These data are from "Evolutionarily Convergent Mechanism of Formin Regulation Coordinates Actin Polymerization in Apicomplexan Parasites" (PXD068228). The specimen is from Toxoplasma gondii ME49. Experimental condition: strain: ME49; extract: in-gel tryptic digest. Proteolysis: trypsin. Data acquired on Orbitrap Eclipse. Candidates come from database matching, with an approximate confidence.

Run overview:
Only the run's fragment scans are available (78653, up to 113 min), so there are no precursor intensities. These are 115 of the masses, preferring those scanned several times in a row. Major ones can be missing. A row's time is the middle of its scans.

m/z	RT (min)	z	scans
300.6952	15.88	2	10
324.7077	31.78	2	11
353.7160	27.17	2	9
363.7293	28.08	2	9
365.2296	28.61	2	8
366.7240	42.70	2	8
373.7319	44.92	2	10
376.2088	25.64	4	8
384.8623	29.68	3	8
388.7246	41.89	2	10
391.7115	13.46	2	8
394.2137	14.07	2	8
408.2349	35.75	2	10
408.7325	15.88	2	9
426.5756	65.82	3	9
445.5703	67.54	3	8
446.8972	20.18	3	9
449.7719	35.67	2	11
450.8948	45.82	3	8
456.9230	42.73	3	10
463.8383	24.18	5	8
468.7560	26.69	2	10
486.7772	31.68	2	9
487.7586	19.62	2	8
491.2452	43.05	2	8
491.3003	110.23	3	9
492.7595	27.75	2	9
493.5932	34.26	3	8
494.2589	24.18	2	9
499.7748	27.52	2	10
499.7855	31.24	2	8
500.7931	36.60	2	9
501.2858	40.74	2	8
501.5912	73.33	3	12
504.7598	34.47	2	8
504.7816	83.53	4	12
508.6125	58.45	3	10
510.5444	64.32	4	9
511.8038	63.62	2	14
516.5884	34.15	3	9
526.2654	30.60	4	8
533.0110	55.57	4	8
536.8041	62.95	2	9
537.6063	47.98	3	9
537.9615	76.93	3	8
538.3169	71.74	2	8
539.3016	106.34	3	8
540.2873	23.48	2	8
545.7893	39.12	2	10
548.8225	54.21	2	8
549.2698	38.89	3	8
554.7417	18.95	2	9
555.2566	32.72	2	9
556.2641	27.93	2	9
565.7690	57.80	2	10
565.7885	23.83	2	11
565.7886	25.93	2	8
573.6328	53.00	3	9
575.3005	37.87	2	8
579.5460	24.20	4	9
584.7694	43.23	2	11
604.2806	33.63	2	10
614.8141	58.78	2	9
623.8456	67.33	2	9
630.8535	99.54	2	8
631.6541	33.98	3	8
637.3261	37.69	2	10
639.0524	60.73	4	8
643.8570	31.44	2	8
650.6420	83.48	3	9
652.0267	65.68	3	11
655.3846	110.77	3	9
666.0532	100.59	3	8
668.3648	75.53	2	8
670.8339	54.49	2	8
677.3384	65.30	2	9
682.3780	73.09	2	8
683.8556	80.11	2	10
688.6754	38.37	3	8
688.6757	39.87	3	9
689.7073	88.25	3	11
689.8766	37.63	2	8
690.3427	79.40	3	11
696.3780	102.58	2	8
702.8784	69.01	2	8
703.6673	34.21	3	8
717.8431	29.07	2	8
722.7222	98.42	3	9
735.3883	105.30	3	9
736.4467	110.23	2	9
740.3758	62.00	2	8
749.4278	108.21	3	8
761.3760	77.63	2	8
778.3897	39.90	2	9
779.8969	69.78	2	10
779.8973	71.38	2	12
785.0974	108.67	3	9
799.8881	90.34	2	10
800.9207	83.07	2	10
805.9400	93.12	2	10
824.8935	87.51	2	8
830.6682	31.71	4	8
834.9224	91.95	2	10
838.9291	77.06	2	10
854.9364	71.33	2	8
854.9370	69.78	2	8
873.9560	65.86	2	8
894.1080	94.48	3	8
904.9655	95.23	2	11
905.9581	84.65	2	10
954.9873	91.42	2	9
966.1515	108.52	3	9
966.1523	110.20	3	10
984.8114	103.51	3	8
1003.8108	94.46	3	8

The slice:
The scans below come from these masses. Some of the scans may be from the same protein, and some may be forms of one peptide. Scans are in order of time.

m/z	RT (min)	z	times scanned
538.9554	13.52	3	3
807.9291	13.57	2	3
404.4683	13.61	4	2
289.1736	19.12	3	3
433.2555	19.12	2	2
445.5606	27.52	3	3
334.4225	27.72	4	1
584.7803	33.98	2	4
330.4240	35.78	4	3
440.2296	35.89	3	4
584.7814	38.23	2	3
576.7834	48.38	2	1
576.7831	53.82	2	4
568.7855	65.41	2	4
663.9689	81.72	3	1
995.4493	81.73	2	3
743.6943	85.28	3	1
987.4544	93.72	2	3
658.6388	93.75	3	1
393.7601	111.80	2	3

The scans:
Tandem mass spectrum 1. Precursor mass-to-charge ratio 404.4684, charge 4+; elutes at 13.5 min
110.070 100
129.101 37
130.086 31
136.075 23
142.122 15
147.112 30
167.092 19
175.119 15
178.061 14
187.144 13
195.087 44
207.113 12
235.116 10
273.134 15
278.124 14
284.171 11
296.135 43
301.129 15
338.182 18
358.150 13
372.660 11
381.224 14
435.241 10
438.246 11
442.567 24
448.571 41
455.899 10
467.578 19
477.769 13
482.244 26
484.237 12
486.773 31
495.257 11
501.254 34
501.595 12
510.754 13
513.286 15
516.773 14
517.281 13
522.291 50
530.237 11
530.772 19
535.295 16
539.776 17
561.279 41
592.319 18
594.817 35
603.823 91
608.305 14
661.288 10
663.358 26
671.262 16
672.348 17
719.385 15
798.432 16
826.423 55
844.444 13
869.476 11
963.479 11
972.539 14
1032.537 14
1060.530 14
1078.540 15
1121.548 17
Annotation: 147.112 -> y1 +K; 284.171 -> y2 +H; 381.224 -> y3 +P; 438.246 -> y4 +G; 535.295 -> y5 +P; 719.385 -> y7 +PS; 972.539 -> y9 +PR; 486.773 -> y9 2+; 522.291 -> y10 2+ +A; 603.823 -> y11 2+ +Y; 672.348 -> y12 2+ +H; 448.571 -> y12 3+; 467.578 -> y13 3+ +G; 129.101 -> y1-H2O; 130.086 -> y1-NH3; 477.769 -> y9-H2O 2+; 513.286 -> y10-H2O 2+; 594.817 -> y11-H2O 2+; 187.144 -> a2; 167.092 -> int. GH-CO; 195.087 -> int. GH; 273.134 -> int. HY-CO; 278.124 -> int. TGH-H2O; 296.135 -> int. TGH; 301.129 -> int. HY; 358.150 -> int. GHY; 592.319 -> int. PRPSPG; 110.070 -> imm H; 136.075 -> imm Y
Peptide call: LTGHYAPRPSPGPHK, confident
Source protein: Ribosomal protein RPS4 (RPS4, A0A125YYJ1)

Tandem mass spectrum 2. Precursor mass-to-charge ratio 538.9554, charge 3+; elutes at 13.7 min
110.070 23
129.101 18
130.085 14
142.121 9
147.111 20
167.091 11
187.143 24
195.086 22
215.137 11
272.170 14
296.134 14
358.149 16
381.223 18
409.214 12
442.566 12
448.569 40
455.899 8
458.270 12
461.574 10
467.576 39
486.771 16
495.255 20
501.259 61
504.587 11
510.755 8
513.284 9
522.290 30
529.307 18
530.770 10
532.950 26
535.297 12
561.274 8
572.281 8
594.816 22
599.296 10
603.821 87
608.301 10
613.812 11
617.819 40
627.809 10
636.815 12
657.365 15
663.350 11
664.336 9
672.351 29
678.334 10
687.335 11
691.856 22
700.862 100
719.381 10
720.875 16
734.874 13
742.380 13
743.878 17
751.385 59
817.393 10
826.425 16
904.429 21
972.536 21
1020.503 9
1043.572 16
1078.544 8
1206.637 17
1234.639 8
Same neutral mass as scan 1, at another charge and at about the same time. Shared peaks include that scan's y7, y9, y9 2+, y10 2+, y11 2+, y12 2+, y12 3+ and y13 3+.
Annotation: 147.111 -> y1 +K; 381.223 -> y3 +PH; 535.297 -> y5 +PG; 719.381 -> y7 +PS; 972.536 -> y9 +PR; 486.771 -> y9 2+; 1043.572 -> y10 +A; 522.290 -> y10 2+; 1206.637 -> y11 +Y; 603.821 -> y11 2+; 672.351 -> y12 2+ +H; 448.569 -> y12 3+; 700.862 -> y13 2+ +G; 467.576 -> y13 3+; 751.385 -> y14 2+ +T; 501.259 -> y14 3+; 215.137 -> b2 +LT; 409.214 -> b4 +GH; 572.281 -> b5 +Y; 1234.639 -> b12; 617.819 -> b12 2+; 734.874 -> b14 2+ +PH; 129.101 -> y1-H2O; 130.085 -> y1-NH3; 513.284 -> y10-H2O 2+; 594.816 -> y11-H2O 2+; 663.350 -> y12-H2O 2+; 691.856 -> y13-H2O 2+; 742.380 -> y14-H2O 2+; 187.143 -> a2; 532.950 -> p-H2O 3+; 167.091 -> int. GH-CO; 195.086 -> int. GH; 296.134 -> int. TGH; 358.149 -> int. GHY; 110.070 -> imm H
Peptide call: LTGHYAPRPSPGPHK, confident
Source protein: Ribosomal protein RPS4 (RPS4, A0A125YYJ1)

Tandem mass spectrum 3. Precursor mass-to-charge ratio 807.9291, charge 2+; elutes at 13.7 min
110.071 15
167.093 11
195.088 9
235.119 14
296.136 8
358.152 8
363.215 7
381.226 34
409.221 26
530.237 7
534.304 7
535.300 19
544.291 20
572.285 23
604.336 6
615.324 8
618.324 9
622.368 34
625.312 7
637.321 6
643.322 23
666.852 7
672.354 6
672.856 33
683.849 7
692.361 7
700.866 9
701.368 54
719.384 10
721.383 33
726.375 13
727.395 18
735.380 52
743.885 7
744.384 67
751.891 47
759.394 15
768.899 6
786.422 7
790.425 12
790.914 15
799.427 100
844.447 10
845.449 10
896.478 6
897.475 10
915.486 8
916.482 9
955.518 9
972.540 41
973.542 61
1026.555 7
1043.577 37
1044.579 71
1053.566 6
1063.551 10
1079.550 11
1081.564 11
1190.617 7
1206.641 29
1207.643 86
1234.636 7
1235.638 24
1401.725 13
Same neutral mass as scan 2, at another charge and at about the same time. Recurring here: that scan's y3, y5, y7, y9, y10, y11, y12 2+ and y13 2+.
Annotation: 381.226 -> y3 +PHK; 535.300 -> y5 +PG; 719.384 -> y7 +PS; 972.540 -> y9 +PR; 1043.577 -> y10 +A; 1206.641 -> y11 +Y; 672.354 -> y12 2+ +H; 700.866 -> y13 2+ +G; 409.221 -> b4; 572.285 -> b5 +Y; 643.322 -> b6 +A; 896.478 -> b8 +PR; 1234.636 -> b12; 363.215 -> y3-H2O; 955.518 -> y9-NH3; 1026.555 -> y10-NH3; 625.312 -> b6-H2O; 544.291 -> a5; 615.324 -> a6; 296.136 -> int. TGH; 358.152 -> int. GHY; 110.071 -> imm H
Peptide call: LTGHYAPRPSPGPHK, confident
Source protein: Ribosomal protein RPS4 (RPS4, A0A125YYJ1)

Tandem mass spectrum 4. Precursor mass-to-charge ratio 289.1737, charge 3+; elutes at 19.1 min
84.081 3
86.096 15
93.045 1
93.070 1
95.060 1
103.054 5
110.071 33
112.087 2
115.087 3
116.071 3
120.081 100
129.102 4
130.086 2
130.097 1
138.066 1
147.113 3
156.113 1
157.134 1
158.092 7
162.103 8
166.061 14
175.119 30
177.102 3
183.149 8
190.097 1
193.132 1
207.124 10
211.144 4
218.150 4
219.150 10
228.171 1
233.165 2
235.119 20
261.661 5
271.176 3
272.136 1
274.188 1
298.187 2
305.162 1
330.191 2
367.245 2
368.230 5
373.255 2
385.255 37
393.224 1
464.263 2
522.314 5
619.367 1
Annotation: 175.119 -> y1 +R; 385.255 -> y3 +PI; 193.132 -> y3 2+; 522.314 -> y4 +H; 261.661 -> y4 2+; 619.367 -> y5 +P; 158.092 -> y1-NH3; 271.176 -> y2-NH3; 367.245 -> y3-H2O; 368.230 -> y3-NH3; 219.150 -> a2; 183.149 -> int. PI-CO; 207.124 -> int. PH-CO; 211.144 -> int. PI; 235.119 -> int. PH; 86.096 -> imm L/I; 110.071 -> imm H; 112.087 -> imm R-NH3; 120.081 -> imm F
Peptide call: FVPHPIR, confident
Source protein: Ribosomal protein RPS4 (RPS4, A0A125YYJ1)

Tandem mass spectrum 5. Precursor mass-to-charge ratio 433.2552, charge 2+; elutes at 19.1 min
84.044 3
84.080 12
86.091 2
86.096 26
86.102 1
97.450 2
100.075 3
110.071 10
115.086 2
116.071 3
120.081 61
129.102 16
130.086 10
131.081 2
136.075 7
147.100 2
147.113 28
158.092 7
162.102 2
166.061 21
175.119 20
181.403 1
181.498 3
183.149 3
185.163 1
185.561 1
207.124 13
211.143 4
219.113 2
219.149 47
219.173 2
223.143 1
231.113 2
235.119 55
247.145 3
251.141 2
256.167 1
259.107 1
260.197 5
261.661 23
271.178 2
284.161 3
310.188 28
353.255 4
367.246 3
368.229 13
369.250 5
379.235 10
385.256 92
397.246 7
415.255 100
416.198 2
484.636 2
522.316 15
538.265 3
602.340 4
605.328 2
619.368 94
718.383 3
Same neutral mass as scan 4, at another charge and at about the same time. The peaks in common include scan 4's y1, y3, y4, y4 2+ and y5.
Annotation: 175.119 -> y1 +R; 385.256 -> y3 +PI; 522.316 -> y4 +H; 261.661 -> y4 2+; 619.368 -> y5 +P; 310.188 -> y5 2+; 247.145 -> b2 +FV; 158.092 -> y1-NH3; 271.178 -> y2-NH3; 367.246 -> y3-H2O; 368.229 -> y3-NH3; 602.340 -> y5-NH3; 219.149 -> a2; 183.149 -> int. PI-CO; 207.124 -> int. PH-CO; 211.143 -> int. PI; 235.119 -> int. PH; 86.096 -> imm L/I; 110.071 -> imm H; 120.081 -> imm F
Peptide call: FVPHPIR, fairly confident
Source protein: Ribosomal protein RPS4 (RPS4, A0A125YYJ1)

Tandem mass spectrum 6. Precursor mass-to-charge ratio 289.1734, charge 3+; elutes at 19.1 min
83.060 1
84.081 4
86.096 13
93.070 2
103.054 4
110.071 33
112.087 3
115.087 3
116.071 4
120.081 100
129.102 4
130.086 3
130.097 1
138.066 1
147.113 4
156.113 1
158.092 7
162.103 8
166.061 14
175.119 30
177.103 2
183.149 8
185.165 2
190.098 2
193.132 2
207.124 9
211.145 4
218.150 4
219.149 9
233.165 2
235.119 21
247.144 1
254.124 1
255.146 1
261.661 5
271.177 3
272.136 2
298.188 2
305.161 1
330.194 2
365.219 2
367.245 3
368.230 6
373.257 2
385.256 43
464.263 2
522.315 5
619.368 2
The same precursor as scan 4 and at about the same time. Recurring here: scan 4's y1, y3, y3 2+, y4, y4 2+ and y5.
Annotation: 175.119 -> y1 +R; 385.256 -> y3 +PI; 193.132 -> y3 2+; 522.315 -> y4 +H; 261.661 -> y4 2+; 619.368 -> y5 +P; 247.144 -> b2 +FV; 158.092 -> y1-NH3; 271.177 -> y2-NH3; 367.245 -> y3-H2O; 368.230 -> y3-NH3; 219.149 -> a2; 183.149 -> int. PI-CO; 207.124 -> int. PH-CO; 211.145 -> int. PI; 235.119 -> int. PH; 86.096 -> imm L/I; 110.071 -> imm H; 112.087 -> imm R-NH3; 120.081 -> imm F
Peptide call: FVPHPIR, confident
Source protein: Ribosomal protein RPS4 (RPS4, A0A125YYJ1)

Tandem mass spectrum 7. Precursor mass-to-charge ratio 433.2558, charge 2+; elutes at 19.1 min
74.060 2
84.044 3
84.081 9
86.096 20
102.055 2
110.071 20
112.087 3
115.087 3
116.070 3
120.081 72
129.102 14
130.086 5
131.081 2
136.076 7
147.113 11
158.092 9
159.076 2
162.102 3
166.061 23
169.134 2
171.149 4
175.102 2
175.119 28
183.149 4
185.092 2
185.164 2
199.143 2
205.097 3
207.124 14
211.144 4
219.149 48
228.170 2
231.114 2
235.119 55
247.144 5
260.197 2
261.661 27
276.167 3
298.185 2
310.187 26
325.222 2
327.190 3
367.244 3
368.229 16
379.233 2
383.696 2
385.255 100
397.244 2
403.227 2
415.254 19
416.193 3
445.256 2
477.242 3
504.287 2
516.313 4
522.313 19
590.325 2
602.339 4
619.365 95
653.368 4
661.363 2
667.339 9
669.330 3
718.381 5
Same precursor as scan 5 and at about the same time. Recurring here: that scan's b2, y1, y3, y4, y4 2+, y5 and y5 2+.
Annotation: 175.119 -> y1 +R; 385.255 -> y3 +PI; 522.313 -> y4 +H; 261.661 -> y4 2+; 619.365 -> y5 +P; 310.187 -> y5 2+; 247.144 -> b2 +FV; 158.092 -> y1-NH3; 367.244 -> y3-H2O; 368.229 -> y3-NH3; 602.339 -> y5-NH3; 219.149 -> a2; 183.149 -> int. PI-CO; 207.124 -> int. PH-CO; 211.144 -> int. PI; 235.119 -> int. PH; 445.256 -> int. PHPI; 86.096 -> imm L/I; 110.071 -> imm H; 112.087 -> imm R-NH3; 120.081 -> imm F
Peptide call: FVPHPIR, fairly confident
Source protein: Ribosomal protein RPS4 (RPS4, A0A125YYJ1)

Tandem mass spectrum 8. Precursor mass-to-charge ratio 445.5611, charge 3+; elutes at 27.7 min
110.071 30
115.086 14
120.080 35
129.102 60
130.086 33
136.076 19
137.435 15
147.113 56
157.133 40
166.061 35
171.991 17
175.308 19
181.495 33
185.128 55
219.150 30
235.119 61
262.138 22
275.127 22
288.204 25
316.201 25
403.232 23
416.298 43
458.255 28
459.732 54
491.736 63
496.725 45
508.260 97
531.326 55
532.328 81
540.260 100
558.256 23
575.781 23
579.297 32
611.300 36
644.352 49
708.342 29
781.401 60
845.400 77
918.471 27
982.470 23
Annotation: 147.113 -> y1 +K; 262.138 -> y2 +D; 708.342 -> y5 +WM[Oxidation]L; 845.400 -> y6 +H; 982.470 -> y7 +H; 491.736 -> y7 2+; 540.260 -> y8 2+ +P; 575.781 -> y9 2+ +A; 611.300 -> y10 2+ +A; 185.128 -> b2 +IA; 129.102 -> y1-H2O; 130.086 -> y1-NH3; 781.401 -> y6-CH4SO; 459.732 -> y7-CH4SO 2+; 508.260 -> y8-CH4SO 2+; 579.297 -> y10-CH4SO 2+; 157.133 -> a2; 558.256 -> int. PHHW; 110.071 -> imm H
Peptide call: IAAPHHWM[Oxidation]LDK, confident
Source protein: Ribosomal protein RPS4 (RPS4, A0A125YYJ1)

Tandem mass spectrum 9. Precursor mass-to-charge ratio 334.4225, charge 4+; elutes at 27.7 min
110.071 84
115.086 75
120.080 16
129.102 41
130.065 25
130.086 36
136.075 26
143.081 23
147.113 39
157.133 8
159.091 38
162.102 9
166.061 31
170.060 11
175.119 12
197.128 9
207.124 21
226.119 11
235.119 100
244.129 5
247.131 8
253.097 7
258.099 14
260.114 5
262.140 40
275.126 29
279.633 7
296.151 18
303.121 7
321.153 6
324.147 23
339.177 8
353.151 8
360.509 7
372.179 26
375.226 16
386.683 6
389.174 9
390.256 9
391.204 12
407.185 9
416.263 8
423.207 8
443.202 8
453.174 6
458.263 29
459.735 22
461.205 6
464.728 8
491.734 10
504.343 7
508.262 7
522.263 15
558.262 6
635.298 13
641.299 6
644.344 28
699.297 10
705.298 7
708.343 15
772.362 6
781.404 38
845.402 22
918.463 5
Same neutral mass as scan 8, at another charge and at about the same time. Recurring here: that scan's y1, y2, y5, y6 and y7 2+.
Annotation: 147.113 -> y1 +K; 262.140 -> y2 +D; 375.226 -> y3 +L; 522.263 -> y4 +M[Oxidation]; 708.343 -> y5 +W; 845.402 -> y6 +H; 423.207 -> y6 2+; 491.734 -> y7 2+ +H; 360.509 -> y8 3+ +P; 129.102 -> y1-H2O; 130.086 -> y1-NH3; 244.129 -> y2-H2O; 458.263 -> y4-CH4SO; 644.344 -> y5-CH4SO; 781.404 -> y6-CH4SO; 391.204 -> y6-CH4SO 2+; 918.463 -> y7-CH4SO; 459.735 -> y7-CH4SO 2+; 157.133 -> a2; 372.179 -> int. PHH; 461.205 -> int. HHW; 558.262 -> int. PHHW; 705.298 -> int. PHHWM[Oxidation]; 110.071 -> imm H; 159.091 -> imm W
Peptide call: IAAPHHWM[Oxidation]LDK, confident
Source protein: Ribosomal protein RPS4 (RPS4, A0A125YYJ1)

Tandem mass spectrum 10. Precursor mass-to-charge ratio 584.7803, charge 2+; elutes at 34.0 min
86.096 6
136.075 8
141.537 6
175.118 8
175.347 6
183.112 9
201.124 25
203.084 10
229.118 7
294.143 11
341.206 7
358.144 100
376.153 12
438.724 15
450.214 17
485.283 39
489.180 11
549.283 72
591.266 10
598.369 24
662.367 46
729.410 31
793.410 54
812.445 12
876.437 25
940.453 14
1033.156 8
Annotation: 175.118 -> y1 +R; 450.214 -> y3 +M[Oxidation]Q; 549.283 -> y4 +V; 662.367 -> y5 +I; 793.410 -> y6 +M; 940.453 -> y7 +M[Oxidation]; 229.118 -> b2 +EV; 376.153 -> b3 +M[Oxidation]; 485.283 -> y4-CH4SO; 598.369 -> y5-CH4SO; 729.410 -> y6-CH4SO; 358.144 -> b3-H2O; 489.180 -> b4-H2O; 201.124 -> a2; 86.096 -> imm L/I
Peptide call: EVM[Oxidation]MIVM[Oxidation]QR, confident
Source protein: Ribosomal protein RPS4 (RPS4, A0A125YYJ1)

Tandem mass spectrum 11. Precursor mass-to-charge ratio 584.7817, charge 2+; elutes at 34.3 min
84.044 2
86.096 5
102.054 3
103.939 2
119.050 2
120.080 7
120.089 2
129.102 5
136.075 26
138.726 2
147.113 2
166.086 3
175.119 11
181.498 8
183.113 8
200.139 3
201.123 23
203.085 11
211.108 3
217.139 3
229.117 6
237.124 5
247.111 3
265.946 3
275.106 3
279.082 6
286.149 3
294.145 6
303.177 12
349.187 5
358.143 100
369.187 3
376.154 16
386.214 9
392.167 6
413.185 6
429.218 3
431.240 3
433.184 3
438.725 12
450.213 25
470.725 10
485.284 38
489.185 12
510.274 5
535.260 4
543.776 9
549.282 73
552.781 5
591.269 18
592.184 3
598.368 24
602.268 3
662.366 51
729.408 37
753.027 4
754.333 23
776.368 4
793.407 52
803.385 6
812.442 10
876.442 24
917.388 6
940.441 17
Same precursor as scan 10 and at about the same time. The peaks in common include scan 10's b2, b3, y1, y3, y4, y5, y6 and y7.
Annotation: 175.119 -> y1 +R; 303.177 -> y2 +Q; 450.213 -> y3 +M[Oxidation]; 549.282 -> y4 +V; 662.366 -> y5 +I; 793.407 -> y6 +M; 940.441 -> y7 +M[Oxidation]; 470.725 -> y7 2+; 229.117 -> b2 +EV; 376.154 -> b3 +M[Oxidation]; 286.149 -> y2-NH3; 386.214 -> y3-CH4SO; 433.184 -> y3-NH3; 485.284 -> y4-CH4SO; 598.368 -> y5-CH4SO; 729.408 -> y6-CH4SO; 876.442 -> y7-CH4SO; 438.725 -> y7-CH4SO 2+; 211.108 -> b2-H2O; 358.143 -> b3-H2O; 489.185 -> b4-H2O; 602.268 -> b5-H2O; 102.054 -> a1; 201.123 -> a2; 552.781 -> p-CH4SO 2+; 247.111 -> int. VM[Oxidation]; 279.082 -> int. M[Oxidation]M; 392.167 -> int. M[Oxidation]MI; 84.044 -> imm E-H2O; 86.096 -> imm L/I
Peptide call: EVM[Oxidation]MIVM[Oxidation]QR, confident
Source protein: Ribosomal protein RPS4 (RPS4, A0A125YYJ1)

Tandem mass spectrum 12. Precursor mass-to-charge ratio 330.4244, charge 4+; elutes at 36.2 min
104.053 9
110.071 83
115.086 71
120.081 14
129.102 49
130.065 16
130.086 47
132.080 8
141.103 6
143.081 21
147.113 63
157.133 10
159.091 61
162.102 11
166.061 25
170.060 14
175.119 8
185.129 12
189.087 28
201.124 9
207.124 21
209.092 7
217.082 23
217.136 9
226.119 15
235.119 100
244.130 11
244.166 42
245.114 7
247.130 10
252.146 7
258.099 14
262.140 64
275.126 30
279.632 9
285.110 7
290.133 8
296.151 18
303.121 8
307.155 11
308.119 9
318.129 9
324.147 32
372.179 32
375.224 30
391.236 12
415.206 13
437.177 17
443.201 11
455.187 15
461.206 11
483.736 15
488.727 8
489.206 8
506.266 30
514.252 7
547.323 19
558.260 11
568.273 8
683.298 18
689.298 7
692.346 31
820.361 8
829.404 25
Against scan 9, the neutral mass is about 15.99 Da lighter. The peaks in common include that scan's y1, y2 and y3. Shifted by that mass, divided by the ion's charge: scan 9's y4 to 506.266, y5 to 692.346, y6 to 829.404, y6 2+ to 415.206, y7 2+ to 483.736.
Annotation: 147.113 -> y1 +K; 262.140 -> y2 +D; 375.224 -> y3 +L; 506.266 -> y4 +M; 692.346 -> y5 +W; 829.404 -> y6 +H; 415.206 -> y6 2+; 483.736 -> y7 2+ +H; 185.129 -> b2 +IA; 129.102 -> y1-H2O; 130.086 -> y1-NH3; 244.130 -> y2-H2O; 245.114 -> y2-NH3; 157.133 -> a2; 372.179 -> int. PHH; 455.187 -> int. HWM; 461.206 -> int. HHW; 558.260 -> int. PHHW; 568.273 -> int. HWML; 689.298 -> int. PHHWM; 104.053 -> imm M; 110.071 -> imm H; 159.091 -> imm W
Peptide call: IAAPHHWMLDK, confident
Source protein: Ribosomal protein RPS4 (RPS4, A0A125YYJ1)

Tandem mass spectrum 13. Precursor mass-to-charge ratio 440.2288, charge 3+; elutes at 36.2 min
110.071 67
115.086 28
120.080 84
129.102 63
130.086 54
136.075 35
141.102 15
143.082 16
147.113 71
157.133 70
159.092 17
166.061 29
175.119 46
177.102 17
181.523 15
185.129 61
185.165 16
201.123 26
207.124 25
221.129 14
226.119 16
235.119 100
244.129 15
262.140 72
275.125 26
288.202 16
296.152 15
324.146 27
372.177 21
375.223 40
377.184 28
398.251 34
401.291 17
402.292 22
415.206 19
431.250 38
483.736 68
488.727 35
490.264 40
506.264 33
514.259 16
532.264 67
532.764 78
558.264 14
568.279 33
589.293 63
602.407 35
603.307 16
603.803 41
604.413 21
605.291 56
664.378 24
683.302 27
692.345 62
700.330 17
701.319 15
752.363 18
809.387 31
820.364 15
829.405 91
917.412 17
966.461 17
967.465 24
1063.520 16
Same neutral mass as scan 12, in a different charge state and at about the same time. Recurring here: scan 12's y1, y2, y3, y4, y5, y6, y6 2+ and y7 2+.
Annotation: 147.113 -> y1 +K; 262.140 -> y2 +D; 375.223 -> y3 +L; 506.264 -> y4 +M; 692.345 -> y5 +W; 829.405 -> y6 +H; 415.206 -> y6 2+; 966.461 -> y7 +H; 483.736 -> y7 2+; 1063.520 -> y8 +P; 532.264 -> y8 2+; 603.307 -> y10 2+ +AA; 185.129 -> b2 +IA; 129.102 -> y1-H2O; 130.086 -> y1-NH3; 244.129 -> y2-H2O; 157.133 -> a2; 372.177 -> int. PHH; 110.071 -> imm H; 159.092 -> imm W; 532.764 -> y8 2+ iso1
Peptide call: IAAPHHWMLDK, confident
Source protein: Ribosomal protein RPS4 (RPS4, A0A125YYJ1)

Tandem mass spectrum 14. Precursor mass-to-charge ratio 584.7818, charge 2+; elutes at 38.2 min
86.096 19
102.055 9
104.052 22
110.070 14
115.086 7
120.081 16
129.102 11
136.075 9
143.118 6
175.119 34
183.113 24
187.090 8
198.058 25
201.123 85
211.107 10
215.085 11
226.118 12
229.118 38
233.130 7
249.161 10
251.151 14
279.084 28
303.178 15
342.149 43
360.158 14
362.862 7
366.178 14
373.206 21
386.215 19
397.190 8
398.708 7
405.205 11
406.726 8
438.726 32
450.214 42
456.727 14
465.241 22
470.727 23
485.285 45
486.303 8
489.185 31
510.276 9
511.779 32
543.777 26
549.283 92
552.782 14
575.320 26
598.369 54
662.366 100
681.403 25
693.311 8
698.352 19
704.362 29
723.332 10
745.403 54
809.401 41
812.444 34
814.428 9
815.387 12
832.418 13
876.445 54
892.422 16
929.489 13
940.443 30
The same precursor as scan 11, but 4 min later. A modification may sit on another residue here, which would move the fragments between the two sites. Recurring here: that scan's b2, y1, y2, y3, y4, y5, y7 and y7 2+.
Annotation: 175.119 -> y1 +R; 303.178 -> y2 +Q; 450.214 -> y3 +M[Oxidation]; 549.283 -> y4 +V; 662.366 -> y5 +I; 809.401 -> y6 +M[Oxidation]; 405.205 -> y6 2+; 940.443 -> y7 +M; 470.727 -> y7 2+; 229.118 -> b2 +EV; 360.158 -> b3 +M; 386.215 -> y3-CH4SO; 485.285 -> y4-CH4SO; 598.369 -> y5-CH4SO; 745.403 -> y6-CH4SO; 373.206 -> y6-CH4SO 2+; 876.445 -> y7-CH4SO; 438.726 -> y7-CH4SO 2+; 211.107 -> b2-H2O; 342.149 -> b3-H2O; 489.185 -> b4-H2O; 102.055 -> a1; 201.123 -> a2; 552.782 -> p-CH4SO 2+; 279.084 -> int. MM[Oxidation]; 86.096 -> imm L/I; 104.052 -> imm M
Peptide call: EVMM[Oxidation]IVM[Oxidation]QR, confident
Source protein: Ribosomal protein RPS4 (RPS4, A0A125YYJ1)

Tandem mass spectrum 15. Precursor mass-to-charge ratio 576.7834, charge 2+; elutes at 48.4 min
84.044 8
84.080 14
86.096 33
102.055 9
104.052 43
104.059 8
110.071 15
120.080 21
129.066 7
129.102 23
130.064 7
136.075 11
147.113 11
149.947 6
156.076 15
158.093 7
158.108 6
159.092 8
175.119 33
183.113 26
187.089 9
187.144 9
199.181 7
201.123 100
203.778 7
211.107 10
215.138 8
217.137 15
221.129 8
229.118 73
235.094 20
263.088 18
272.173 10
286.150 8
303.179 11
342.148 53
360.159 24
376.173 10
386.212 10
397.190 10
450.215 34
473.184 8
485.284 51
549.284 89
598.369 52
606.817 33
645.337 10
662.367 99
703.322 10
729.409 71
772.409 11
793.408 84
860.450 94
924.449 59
Relative to scan 10, this peptide measures about 15.99 Da lighter. Shared peaks include scan 10's b2, y1, y3, y4, y5 and y6. Shifted by that mass: that scan's b3 to 360.159, y7 to 924.449.
Annotation: 175.119 -> y1 +R; 303.179 -> y2 +Q; 450.215 -> y3 +M[Oxidation]; 549.284 -> y4 +V; 662.367 -> y5 +I; 793.408 -> y6 +M; 924.449 -> y7 +M; 229.118 -> b2 +EV; 360.159 -> b3 +M; 158.093 -> y1-NH3; 286.150 -> y2-NH3; 485.284 -> y4-CH4SO; 598.369 -> y5-CH4SO; 645.337 -> y5-NH3; 729.409 -> y6-CH4SO; 860.450 -> y7-CH4SO; 211.107 -> b2-H2O; 342.148 -> b3-H2O; 473.184 -> b4-H2O; 102.055 -> a1; 201.123 -> a2; 235.094 -> int. MM-CO; 263.088 -> int. MM; 376.173 -> int. MMI; 84.044 -> imm E-H2O; 86.096 -> imm L/I; 104.052 -> imm M
Peptide call: EVMMIVM[Oxidation]QR, confident
Source protein: Ribosomal protein RPS4 (RPS4, A0A125YYJ1)

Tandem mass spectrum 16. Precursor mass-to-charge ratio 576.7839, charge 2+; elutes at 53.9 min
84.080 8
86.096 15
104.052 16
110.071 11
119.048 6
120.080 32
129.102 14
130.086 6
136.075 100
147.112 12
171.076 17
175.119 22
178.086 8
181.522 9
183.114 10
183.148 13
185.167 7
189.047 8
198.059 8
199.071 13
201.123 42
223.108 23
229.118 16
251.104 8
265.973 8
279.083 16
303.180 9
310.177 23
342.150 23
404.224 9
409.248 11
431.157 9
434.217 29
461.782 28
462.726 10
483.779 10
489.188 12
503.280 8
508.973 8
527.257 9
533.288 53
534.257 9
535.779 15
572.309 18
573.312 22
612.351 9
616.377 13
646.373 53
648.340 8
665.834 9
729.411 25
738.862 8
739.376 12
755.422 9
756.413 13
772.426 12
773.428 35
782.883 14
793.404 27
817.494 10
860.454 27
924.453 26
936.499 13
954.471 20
The same precursor as scan 15, but 6 min later. A modification may sit on another residue here, which would move the fragments between the two sites. The peaks in common include that scan's b2, y1, y2, y6 and y7.
Annotation: 175.119 -> y1 +R; 303.180 -> y2 +Q; 434.217 -> y3 +M; 533.288 -> y4 +V; 646.373 -> y5 +I; 793.404 -> y6 +M[Oxidation]; 924.453 -> y7 +M; 462.726 -> y7 2+; 229.118 -> b2 +EV; 729.411 -> y6-CH4SO; 860.454 -> y7-CH4SO; 342.150 -> b3-H2O; 489.188 -> b4-H2O; 201.123 -> a2; 86.096 -> imm L/I; 104.052 -> imm M
Peptide call: EVMM[Oxidation]IVMQR, confident
Source protein: Ribosomal protein RPS4 (RPS4, A0A125YYJ1)

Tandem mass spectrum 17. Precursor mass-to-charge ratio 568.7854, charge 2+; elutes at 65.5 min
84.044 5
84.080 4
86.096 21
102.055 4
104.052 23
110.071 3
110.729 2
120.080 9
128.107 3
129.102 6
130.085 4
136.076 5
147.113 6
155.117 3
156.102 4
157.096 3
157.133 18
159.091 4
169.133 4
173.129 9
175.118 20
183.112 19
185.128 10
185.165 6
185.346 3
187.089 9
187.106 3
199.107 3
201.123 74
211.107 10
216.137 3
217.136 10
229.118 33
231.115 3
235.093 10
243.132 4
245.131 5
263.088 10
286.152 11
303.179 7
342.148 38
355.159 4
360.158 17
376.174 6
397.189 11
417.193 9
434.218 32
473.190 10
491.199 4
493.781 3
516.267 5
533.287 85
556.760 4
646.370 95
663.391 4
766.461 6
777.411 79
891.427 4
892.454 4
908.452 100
Compared with scan 15, the neutral mass is about 16.00 Da lighter. Recurring here: scan 15's b2, b3, y1 and y2. Shifted by that mass: that scan's y3 to 434.218, y4 to 533.287, y5 to 646.370, y6 to 777.411, y7 to 908.452.
Annotation: 175.118 -> y1 +R; 303.179 -> y2 +Q; 434.218 -> y3 +M; 533.287 -> y4 +V; 646.370 -> y5 +I; 777.411 -> y6 +M; 908.452 -> y7 +M; 229.118 -> b2 +EV; 360.158 -> b3 +M; 491.199 -> b4 +M; 286.152 -> y2-NH3; 417.193 -> y3-NH3; 891.427 -> y7-NH3; 211.107 -> b2-H2O; 342.148 -> b3-H2O; 473.190 -> b4-H2O; 102.055 -> a1; 201.123 -> a2; 217.136 -> int. MI-CO; 231.115 -> int. VM; 235.093 -> int. MM-CO; 245.131 -> int. MI; 263.088 -> int. MM; 376.174 -> int. MMI; 84.044 -> imm E-H2O; 86.096 -> imm L/I; 104.052 -> imm M
Peptide call: EVMMIVMQR, confident
Source protein: Ribosomal protein RPS4 (RPS4, A0A125YYJ1)

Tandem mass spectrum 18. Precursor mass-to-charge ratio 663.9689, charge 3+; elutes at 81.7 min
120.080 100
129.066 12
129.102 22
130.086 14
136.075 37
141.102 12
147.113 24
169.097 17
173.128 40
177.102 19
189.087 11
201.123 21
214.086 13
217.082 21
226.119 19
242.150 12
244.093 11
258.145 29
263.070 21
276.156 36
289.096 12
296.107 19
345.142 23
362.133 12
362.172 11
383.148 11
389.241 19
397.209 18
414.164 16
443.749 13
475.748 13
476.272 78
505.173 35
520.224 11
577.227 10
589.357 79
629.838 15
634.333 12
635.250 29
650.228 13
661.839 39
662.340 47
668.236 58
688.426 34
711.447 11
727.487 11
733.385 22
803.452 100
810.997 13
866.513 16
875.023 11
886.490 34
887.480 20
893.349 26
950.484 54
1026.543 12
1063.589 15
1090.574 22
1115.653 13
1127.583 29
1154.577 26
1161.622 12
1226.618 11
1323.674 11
Annotation: 147.113 -> y1 +K; 276.156 -> y2 +E; 389.241 -> y3 +I; 476.272 -> y4 +S; 589.357 -> y5 +I; 688.426 -> y6 +V; 803.452 -> y7 +D; 950.484 -> y8 +M[Oxidation]; 475.748 -> y8 2+; 1154.577 -> y10 +GF; 661.839 -> y12 2+ +PA; 217.082 -> b2 +TD; 345.142 -> b3 +Q; 505.173 -> b4 +C[Carbamidomethyl]; 668.236 -> b5 +Y; 893.349 -> b8 +PAG; 129.102 -> y1-H2O; 130.086 -> y1-NH3; 258.145 -> y2-H2O; 886.490 -> y8-CH4SO; 443.749 -> y8-CH4SO 2+; 1090.574 -> y10-CH4SO; 1161.622 -> y11-CH4SO; 629.838 -> y12-CH4SO 2+; 650.228 -> b5-H2O; 189.087 -> a2; 129.066 -> int. AG; 141.102 -> int. PA-CO; 169.097 -> int. PA; 173.128 -> int. IS-CO; 201.123 -> int. IS; 226.119 -> int. PAG; 244.093 -> int. DQ; 263.070 -> int. M[Oxidation]D; 289.096 -> int. QC[Carbamidomethyl]; 520.224 -> int. PAGFM[Oxidation]; 635.250 -> int. PAGFM[Oxidation]D; 120.080 -> imm F; 136.075 -> imm Y; 662.340 -> y12 2+ iso1
Peptide call: TDQC[Carbamidomethyl]YPAGFM[Oxidation]DVISIEK, confident
Source protein: Ribosomal protein RPS4 (RPS4, A0A125YYJ1)

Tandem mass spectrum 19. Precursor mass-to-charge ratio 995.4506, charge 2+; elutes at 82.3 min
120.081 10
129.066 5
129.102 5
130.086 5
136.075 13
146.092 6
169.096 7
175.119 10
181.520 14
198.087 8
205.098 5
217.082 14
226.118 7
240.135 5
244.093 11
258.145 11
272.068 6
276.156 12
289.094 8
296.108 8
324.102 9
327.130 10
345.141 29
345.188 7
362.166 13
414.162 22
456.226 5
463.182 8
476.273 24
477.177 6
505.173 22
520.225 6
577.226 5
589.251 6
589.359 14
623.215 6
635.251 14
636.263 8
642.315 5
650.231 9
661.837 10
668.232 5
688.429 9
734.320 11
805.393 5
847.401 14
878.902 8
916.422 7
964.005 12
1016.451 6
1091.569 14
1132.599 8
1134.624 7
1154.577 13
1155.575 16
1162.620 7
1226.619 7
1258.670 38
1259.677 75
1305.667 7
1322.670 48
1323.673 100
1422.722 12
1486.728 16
Same neutral mass as scan 18, in a different charge state. The peaks in common include that scan's b4, b5, y2, y4, y5, y6, y10 and y12 2+.
Annotation: 276.156 -> y2 +EK; 476.273 -> y4 +SI; 589.359 -> y5 +I; 688.429 -> y6 +V; 1154.577 -> y10; 1322.670 -> y12 +PA; 661.837 -> y12 2+; 217.082 -> b2 +TD; 345.141 -> b3 +Q; 505.173 -> b4 +C[Carbamidomethyl]; 668.232 -> b5 +Y; 129.102 -> y1-H2O; 130.086 -> y1-NH3; 258.145 -> y2-H2O; 1258.670 -> y12-CH4SO; 878.902 -> y15-NH3 2+; 327.130 -> b3-H2O; 650.231 -> b5-H2O; 477.177 -> a4; 226.118 -> int. PAG; 520.225 -> int. PAGFM[Oxidation]; 635.251 -> int. PAGFM[Oxidation]D; 120.081 -> imm F; 136.075 -> imm Y; 1155.575 -> y10 iso1
Peptide call: TDQC[Carbamidomethyl]YPAGFM[Oxidation]DVISIEK, confident
Source protein: Ribosomal protein RPS4 (RPS4, A0A125YYJ1)

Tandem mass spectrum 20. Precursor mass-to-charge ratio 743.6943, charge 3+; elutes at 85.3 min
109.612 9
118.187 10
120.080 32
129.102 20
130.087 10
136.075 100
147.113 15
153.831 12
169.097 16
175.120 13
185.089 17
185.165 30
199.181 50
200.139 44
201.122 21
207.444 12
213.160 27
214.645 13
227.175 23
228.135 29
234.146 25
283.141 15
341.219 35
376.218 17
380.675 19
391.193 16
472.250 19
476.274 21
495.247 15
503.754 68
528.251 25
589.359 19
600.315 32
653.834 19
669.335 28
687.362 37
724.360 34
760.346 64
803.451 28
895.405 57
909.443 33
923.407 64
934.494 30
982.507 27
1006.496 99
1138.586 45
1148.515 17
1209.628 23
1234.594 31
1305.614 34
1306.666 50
Compared with scan 18, the neutral mass is about 239.18 Da heavier. Recurring here: scan 18's y1, y4, y5 and y7.
Annotation: 147.113 -> y1 +K; 476.274 -> y4 +SIE; 589.359 -> y5 +I; 803.451 -> y7 +DV; 934.494 -> y8 +M; 1138.586 -> y10 +GF; 1209.628 -> y11 +A; 1306.666 -> y12 +P; 653.834 -> y12 2+; 472.250 -> b4; 600.315 -> b5 +Q; 760.346 -> b6 +C[Carbamidomethyl]; 380.675 -> b6 2+; 923.407 -> b7 +Y; 1148.515 -> b10 +PAG; 129.102 -> y1-H2O; 130.087 -> y1-NH3; 120.080 -> b2-NH3 2+; 136.075 -> imm Y
Peptide call: VRTDQC[Carbamidomethyl]YPAGFMDVISIEK, confident
Source protein: Ribosomal protein RPS4 (RPS4, A0A125YYJ1)
Likely also present: IINISSVIGVGGNPGQANYAASK [z=3] - 227.175 -> b2; 234.146 -> y2; 341.219 -> b3; 376.218 -> y4; 724.360 -> y7; 909.443 -> y9; 1006.496 -> y10

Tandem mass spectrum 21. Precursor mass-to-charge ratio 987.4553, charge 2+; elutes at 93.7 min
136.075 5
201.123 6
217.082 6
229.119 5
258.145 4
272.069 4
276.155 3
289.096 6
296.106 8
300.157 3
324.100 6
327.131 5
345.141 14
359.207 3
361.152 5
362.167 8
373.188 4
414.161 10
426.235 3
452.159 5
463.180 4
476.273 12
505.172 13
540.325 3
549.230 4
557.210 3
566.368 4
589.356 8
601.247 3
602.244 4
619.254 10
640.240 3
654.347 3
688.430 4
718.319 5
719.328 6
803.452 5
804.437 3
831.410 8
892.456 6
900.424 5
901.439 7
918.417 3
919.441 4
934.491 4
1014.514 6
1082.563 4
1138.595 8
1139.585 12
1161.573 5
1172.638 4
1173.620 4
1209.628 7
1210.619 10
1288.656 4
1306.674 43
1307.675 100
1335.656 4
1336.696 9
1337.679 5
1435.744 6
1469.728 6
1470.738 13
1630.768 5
Relative to scan 18, the neutral mass is about 15.99 Da lighter. Shared peaks include that scan's b2, b3, b4, y2, y4, y5, y6 and y7. Shifted by that mass: that scan's y8 to 934.491, y10 to 1138.595.
Annotation: 276.155 -> y2 +EK; 476.273 -> y4 +SI; 589.356 -> y5 +I; 688.430 -> y6 +V; 803.452 -> y7 +D; 934.491 -> y8 +M; 1138.595 -> y10 +GF; 1209.628 -> y11 +A; 1306.674 -> y12 +P; 1469.728 -> y13 +Y; 217.082 -> b2 +TD; 345.141 -> b3 +Q; 505.172 -> b4 +C[Carbamidomethyl]; 258.145 -> y2-H2O; 1288.656 -> y12-H2O; 327.131 -> b3-H2O; 373.188 -> int. PAGF; 452.159 -> int. QC[Carbamidomethyl]Y; 619.254 -> int. PAGFMD; 136.075 -> imm Y
Peptide call: TDQC[Carbamidomethyl]YPAGFMDVISIEK, confident
Source protein: Ribosomal protein RPS4 (RPS4, A0A125YYJ1)

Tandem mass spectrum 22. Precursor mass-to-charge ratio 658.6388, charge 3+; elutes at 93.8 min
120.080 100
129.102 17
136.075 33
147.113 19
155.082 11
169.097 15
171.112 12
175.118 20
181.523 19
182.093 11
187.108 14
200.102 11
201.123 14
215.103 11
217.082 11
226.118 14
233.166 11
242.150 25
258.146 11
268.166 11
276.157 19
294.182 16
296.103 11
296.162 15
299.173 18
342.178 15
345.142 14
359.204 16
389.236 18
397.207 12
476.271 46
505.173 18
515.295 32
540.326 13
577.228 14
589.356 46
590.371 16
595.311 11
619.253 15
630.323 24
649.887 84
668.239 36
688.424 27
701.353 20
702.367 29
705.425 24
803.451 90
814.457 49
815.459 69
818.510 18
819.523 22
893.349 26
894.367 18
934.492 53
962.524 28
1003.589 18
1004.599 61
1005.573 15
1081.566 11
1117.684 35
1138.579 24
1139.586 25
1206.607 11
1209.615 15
The same neutral mass as scan 21, at another charge and at about the same time. The peaks in common include that scan's y2, y4, y5, y6, y7, y8, y10 and y11.
Annotation: 147.113 -> y1 +K; 276.157 -> y2 +E; 389.236 -> y3 +I; 476.271 -> y4 +S; 589.356 -> y5 +I; 688.424 -> y6 +V; 803.451 -> y7 +D; 934.492 -> y8 +M; 1081.566 -> y9 +F; 1138.579 -> y10 +G; 1209.615 -> y11 +A; 217.082 -> b2 +TD; 345.142 -> b3 +Q; 505.173 -> b4 +C[Carbamidomethyl]; 668.239 -> b5 +Y; 893.349 -> b8 +PAG; 129.102 -> y1-H2O; 258.146 -> y2-H2O; 226.118 -> int. PAG; 619.253 -> int. PAGFMD; 120.080 -> imm F; 136.075 -> imm Y; 1139.586 -> y10 iso1
Peptide call: TDQC[Carbamidomethyl]YPAGFMDVISIEK, confident
Source protein: Ribosomal protein RPS4 (RPS4, A0A125YYJ1)

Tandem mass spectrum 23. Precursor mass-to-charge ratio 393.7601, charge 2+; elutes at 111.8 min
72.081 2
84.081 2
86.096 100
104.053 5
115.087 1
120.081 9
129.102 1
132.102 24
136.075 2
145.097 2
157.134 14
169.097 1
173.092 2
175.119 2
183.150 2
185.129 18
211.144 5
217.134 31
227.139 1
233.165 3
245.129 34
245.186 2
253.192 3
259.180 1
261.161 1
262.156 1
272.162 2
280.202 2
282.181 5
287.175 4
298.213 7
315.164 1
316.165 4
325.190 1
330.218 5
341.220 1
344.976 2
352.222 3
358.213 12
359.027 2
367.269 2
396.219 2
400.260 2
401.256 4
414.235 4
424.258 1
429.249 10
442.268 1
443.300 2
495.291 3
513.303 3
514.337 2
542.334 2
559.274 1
Annotation: 132.102 -> y1 +L; 245.186 -> y2 +I; 185.129 -> b2 +AI; 298.213 -> b3 +I; 542.334 -> b5 +PF; 280.202 -> b3-H2O; 157.134 -> a2; 514.337 -> a5; 183.150 -> int. IP-CO; 211.144 -> int. IP; 217.134 -> int. PF-CO; 233.165 -> int. FI-CO; 245.129 -> int. PF; 261.161 -> int. FI; 358.213 -> int. IPF; 86.096 -> imm L/I; 120.081 -> imm F
Peptide call: AIIPFIL, tentative / ALLPFLL, tentative
Leucine and isoleucine cannot be told apart here.
Source protein: Ribosomal protein RPS4 (RPS4, A0A125YYJ1)

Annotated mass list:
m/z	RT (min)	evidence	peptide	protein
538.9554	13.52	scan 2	LTGHYAPRPSPGPHK	RPS4
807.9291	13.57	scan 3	LTGHYAPRPSPGPHK	RPS4
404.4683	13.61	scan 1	LTGHYAPRPSPGPHK	RPS4
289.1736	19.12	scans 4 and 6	FVPHPIR	RPS4
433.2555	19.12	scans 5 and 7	FVPHPIR	RPS4
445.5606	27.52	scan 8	IAAPHHWM[Oxidation]LDK	RPS4
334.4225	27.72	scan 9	IAAPHHWM[Oxidation]LDK	RPS4
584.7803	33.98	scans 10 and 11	EVM[Oxidation]MIVM[Oxidation]QR	RPS4
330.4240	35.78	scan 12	IAAPHHWMLDK	RPS4
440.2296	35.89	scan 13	IAAPHHWMLDK	RPS4
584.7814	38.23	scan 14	EVMM[Oxidation]IVM[Oxidation]QR	RPS4
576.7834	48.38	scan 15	EVMMIVM[Oxidation]QR	RPS4
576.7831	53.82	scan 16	EVMM[Oxidation]IVMQR	RPS4
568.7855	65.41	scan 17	EVMMIVMQR	RPS4
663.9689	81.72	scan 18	TDQC[Carbamidomethyl]YPAGFM[Oxidation]DVISIEK	RPS4
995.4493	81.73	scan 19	TDQC[Carbamidomethyl]YPAGFM[Oxidation]DVISIEK	RPS4
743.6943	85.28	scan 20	VRTDQC[Carbamidomethyl]YPAGFMDVISIEK	RPS4
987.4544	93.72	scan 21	TDQC[Carbamidomethyl]YPAGFMDVISIEK	RPS4
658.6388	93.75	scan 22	TDQC[Carbamidomethyl]YPAGFMDVISIEK	RPS4
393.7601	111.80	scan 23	AIIPFIL (I or L uncertain)	RPS4

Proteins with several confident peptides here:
- Scans 1, 2, 3, 4, 5, 6, 7, 8, 9, 10, 11, 12, 13, 14, 15, 16, 17, 18, 19, 20, 21, 22 and 23: 7 peptides of Ribosomal protein RPS4 (RPS4, A0A125YYJ1). These scans cover residues 23-29, 61-86, 109-117, 125-143 and 158-164 of its 312 residues.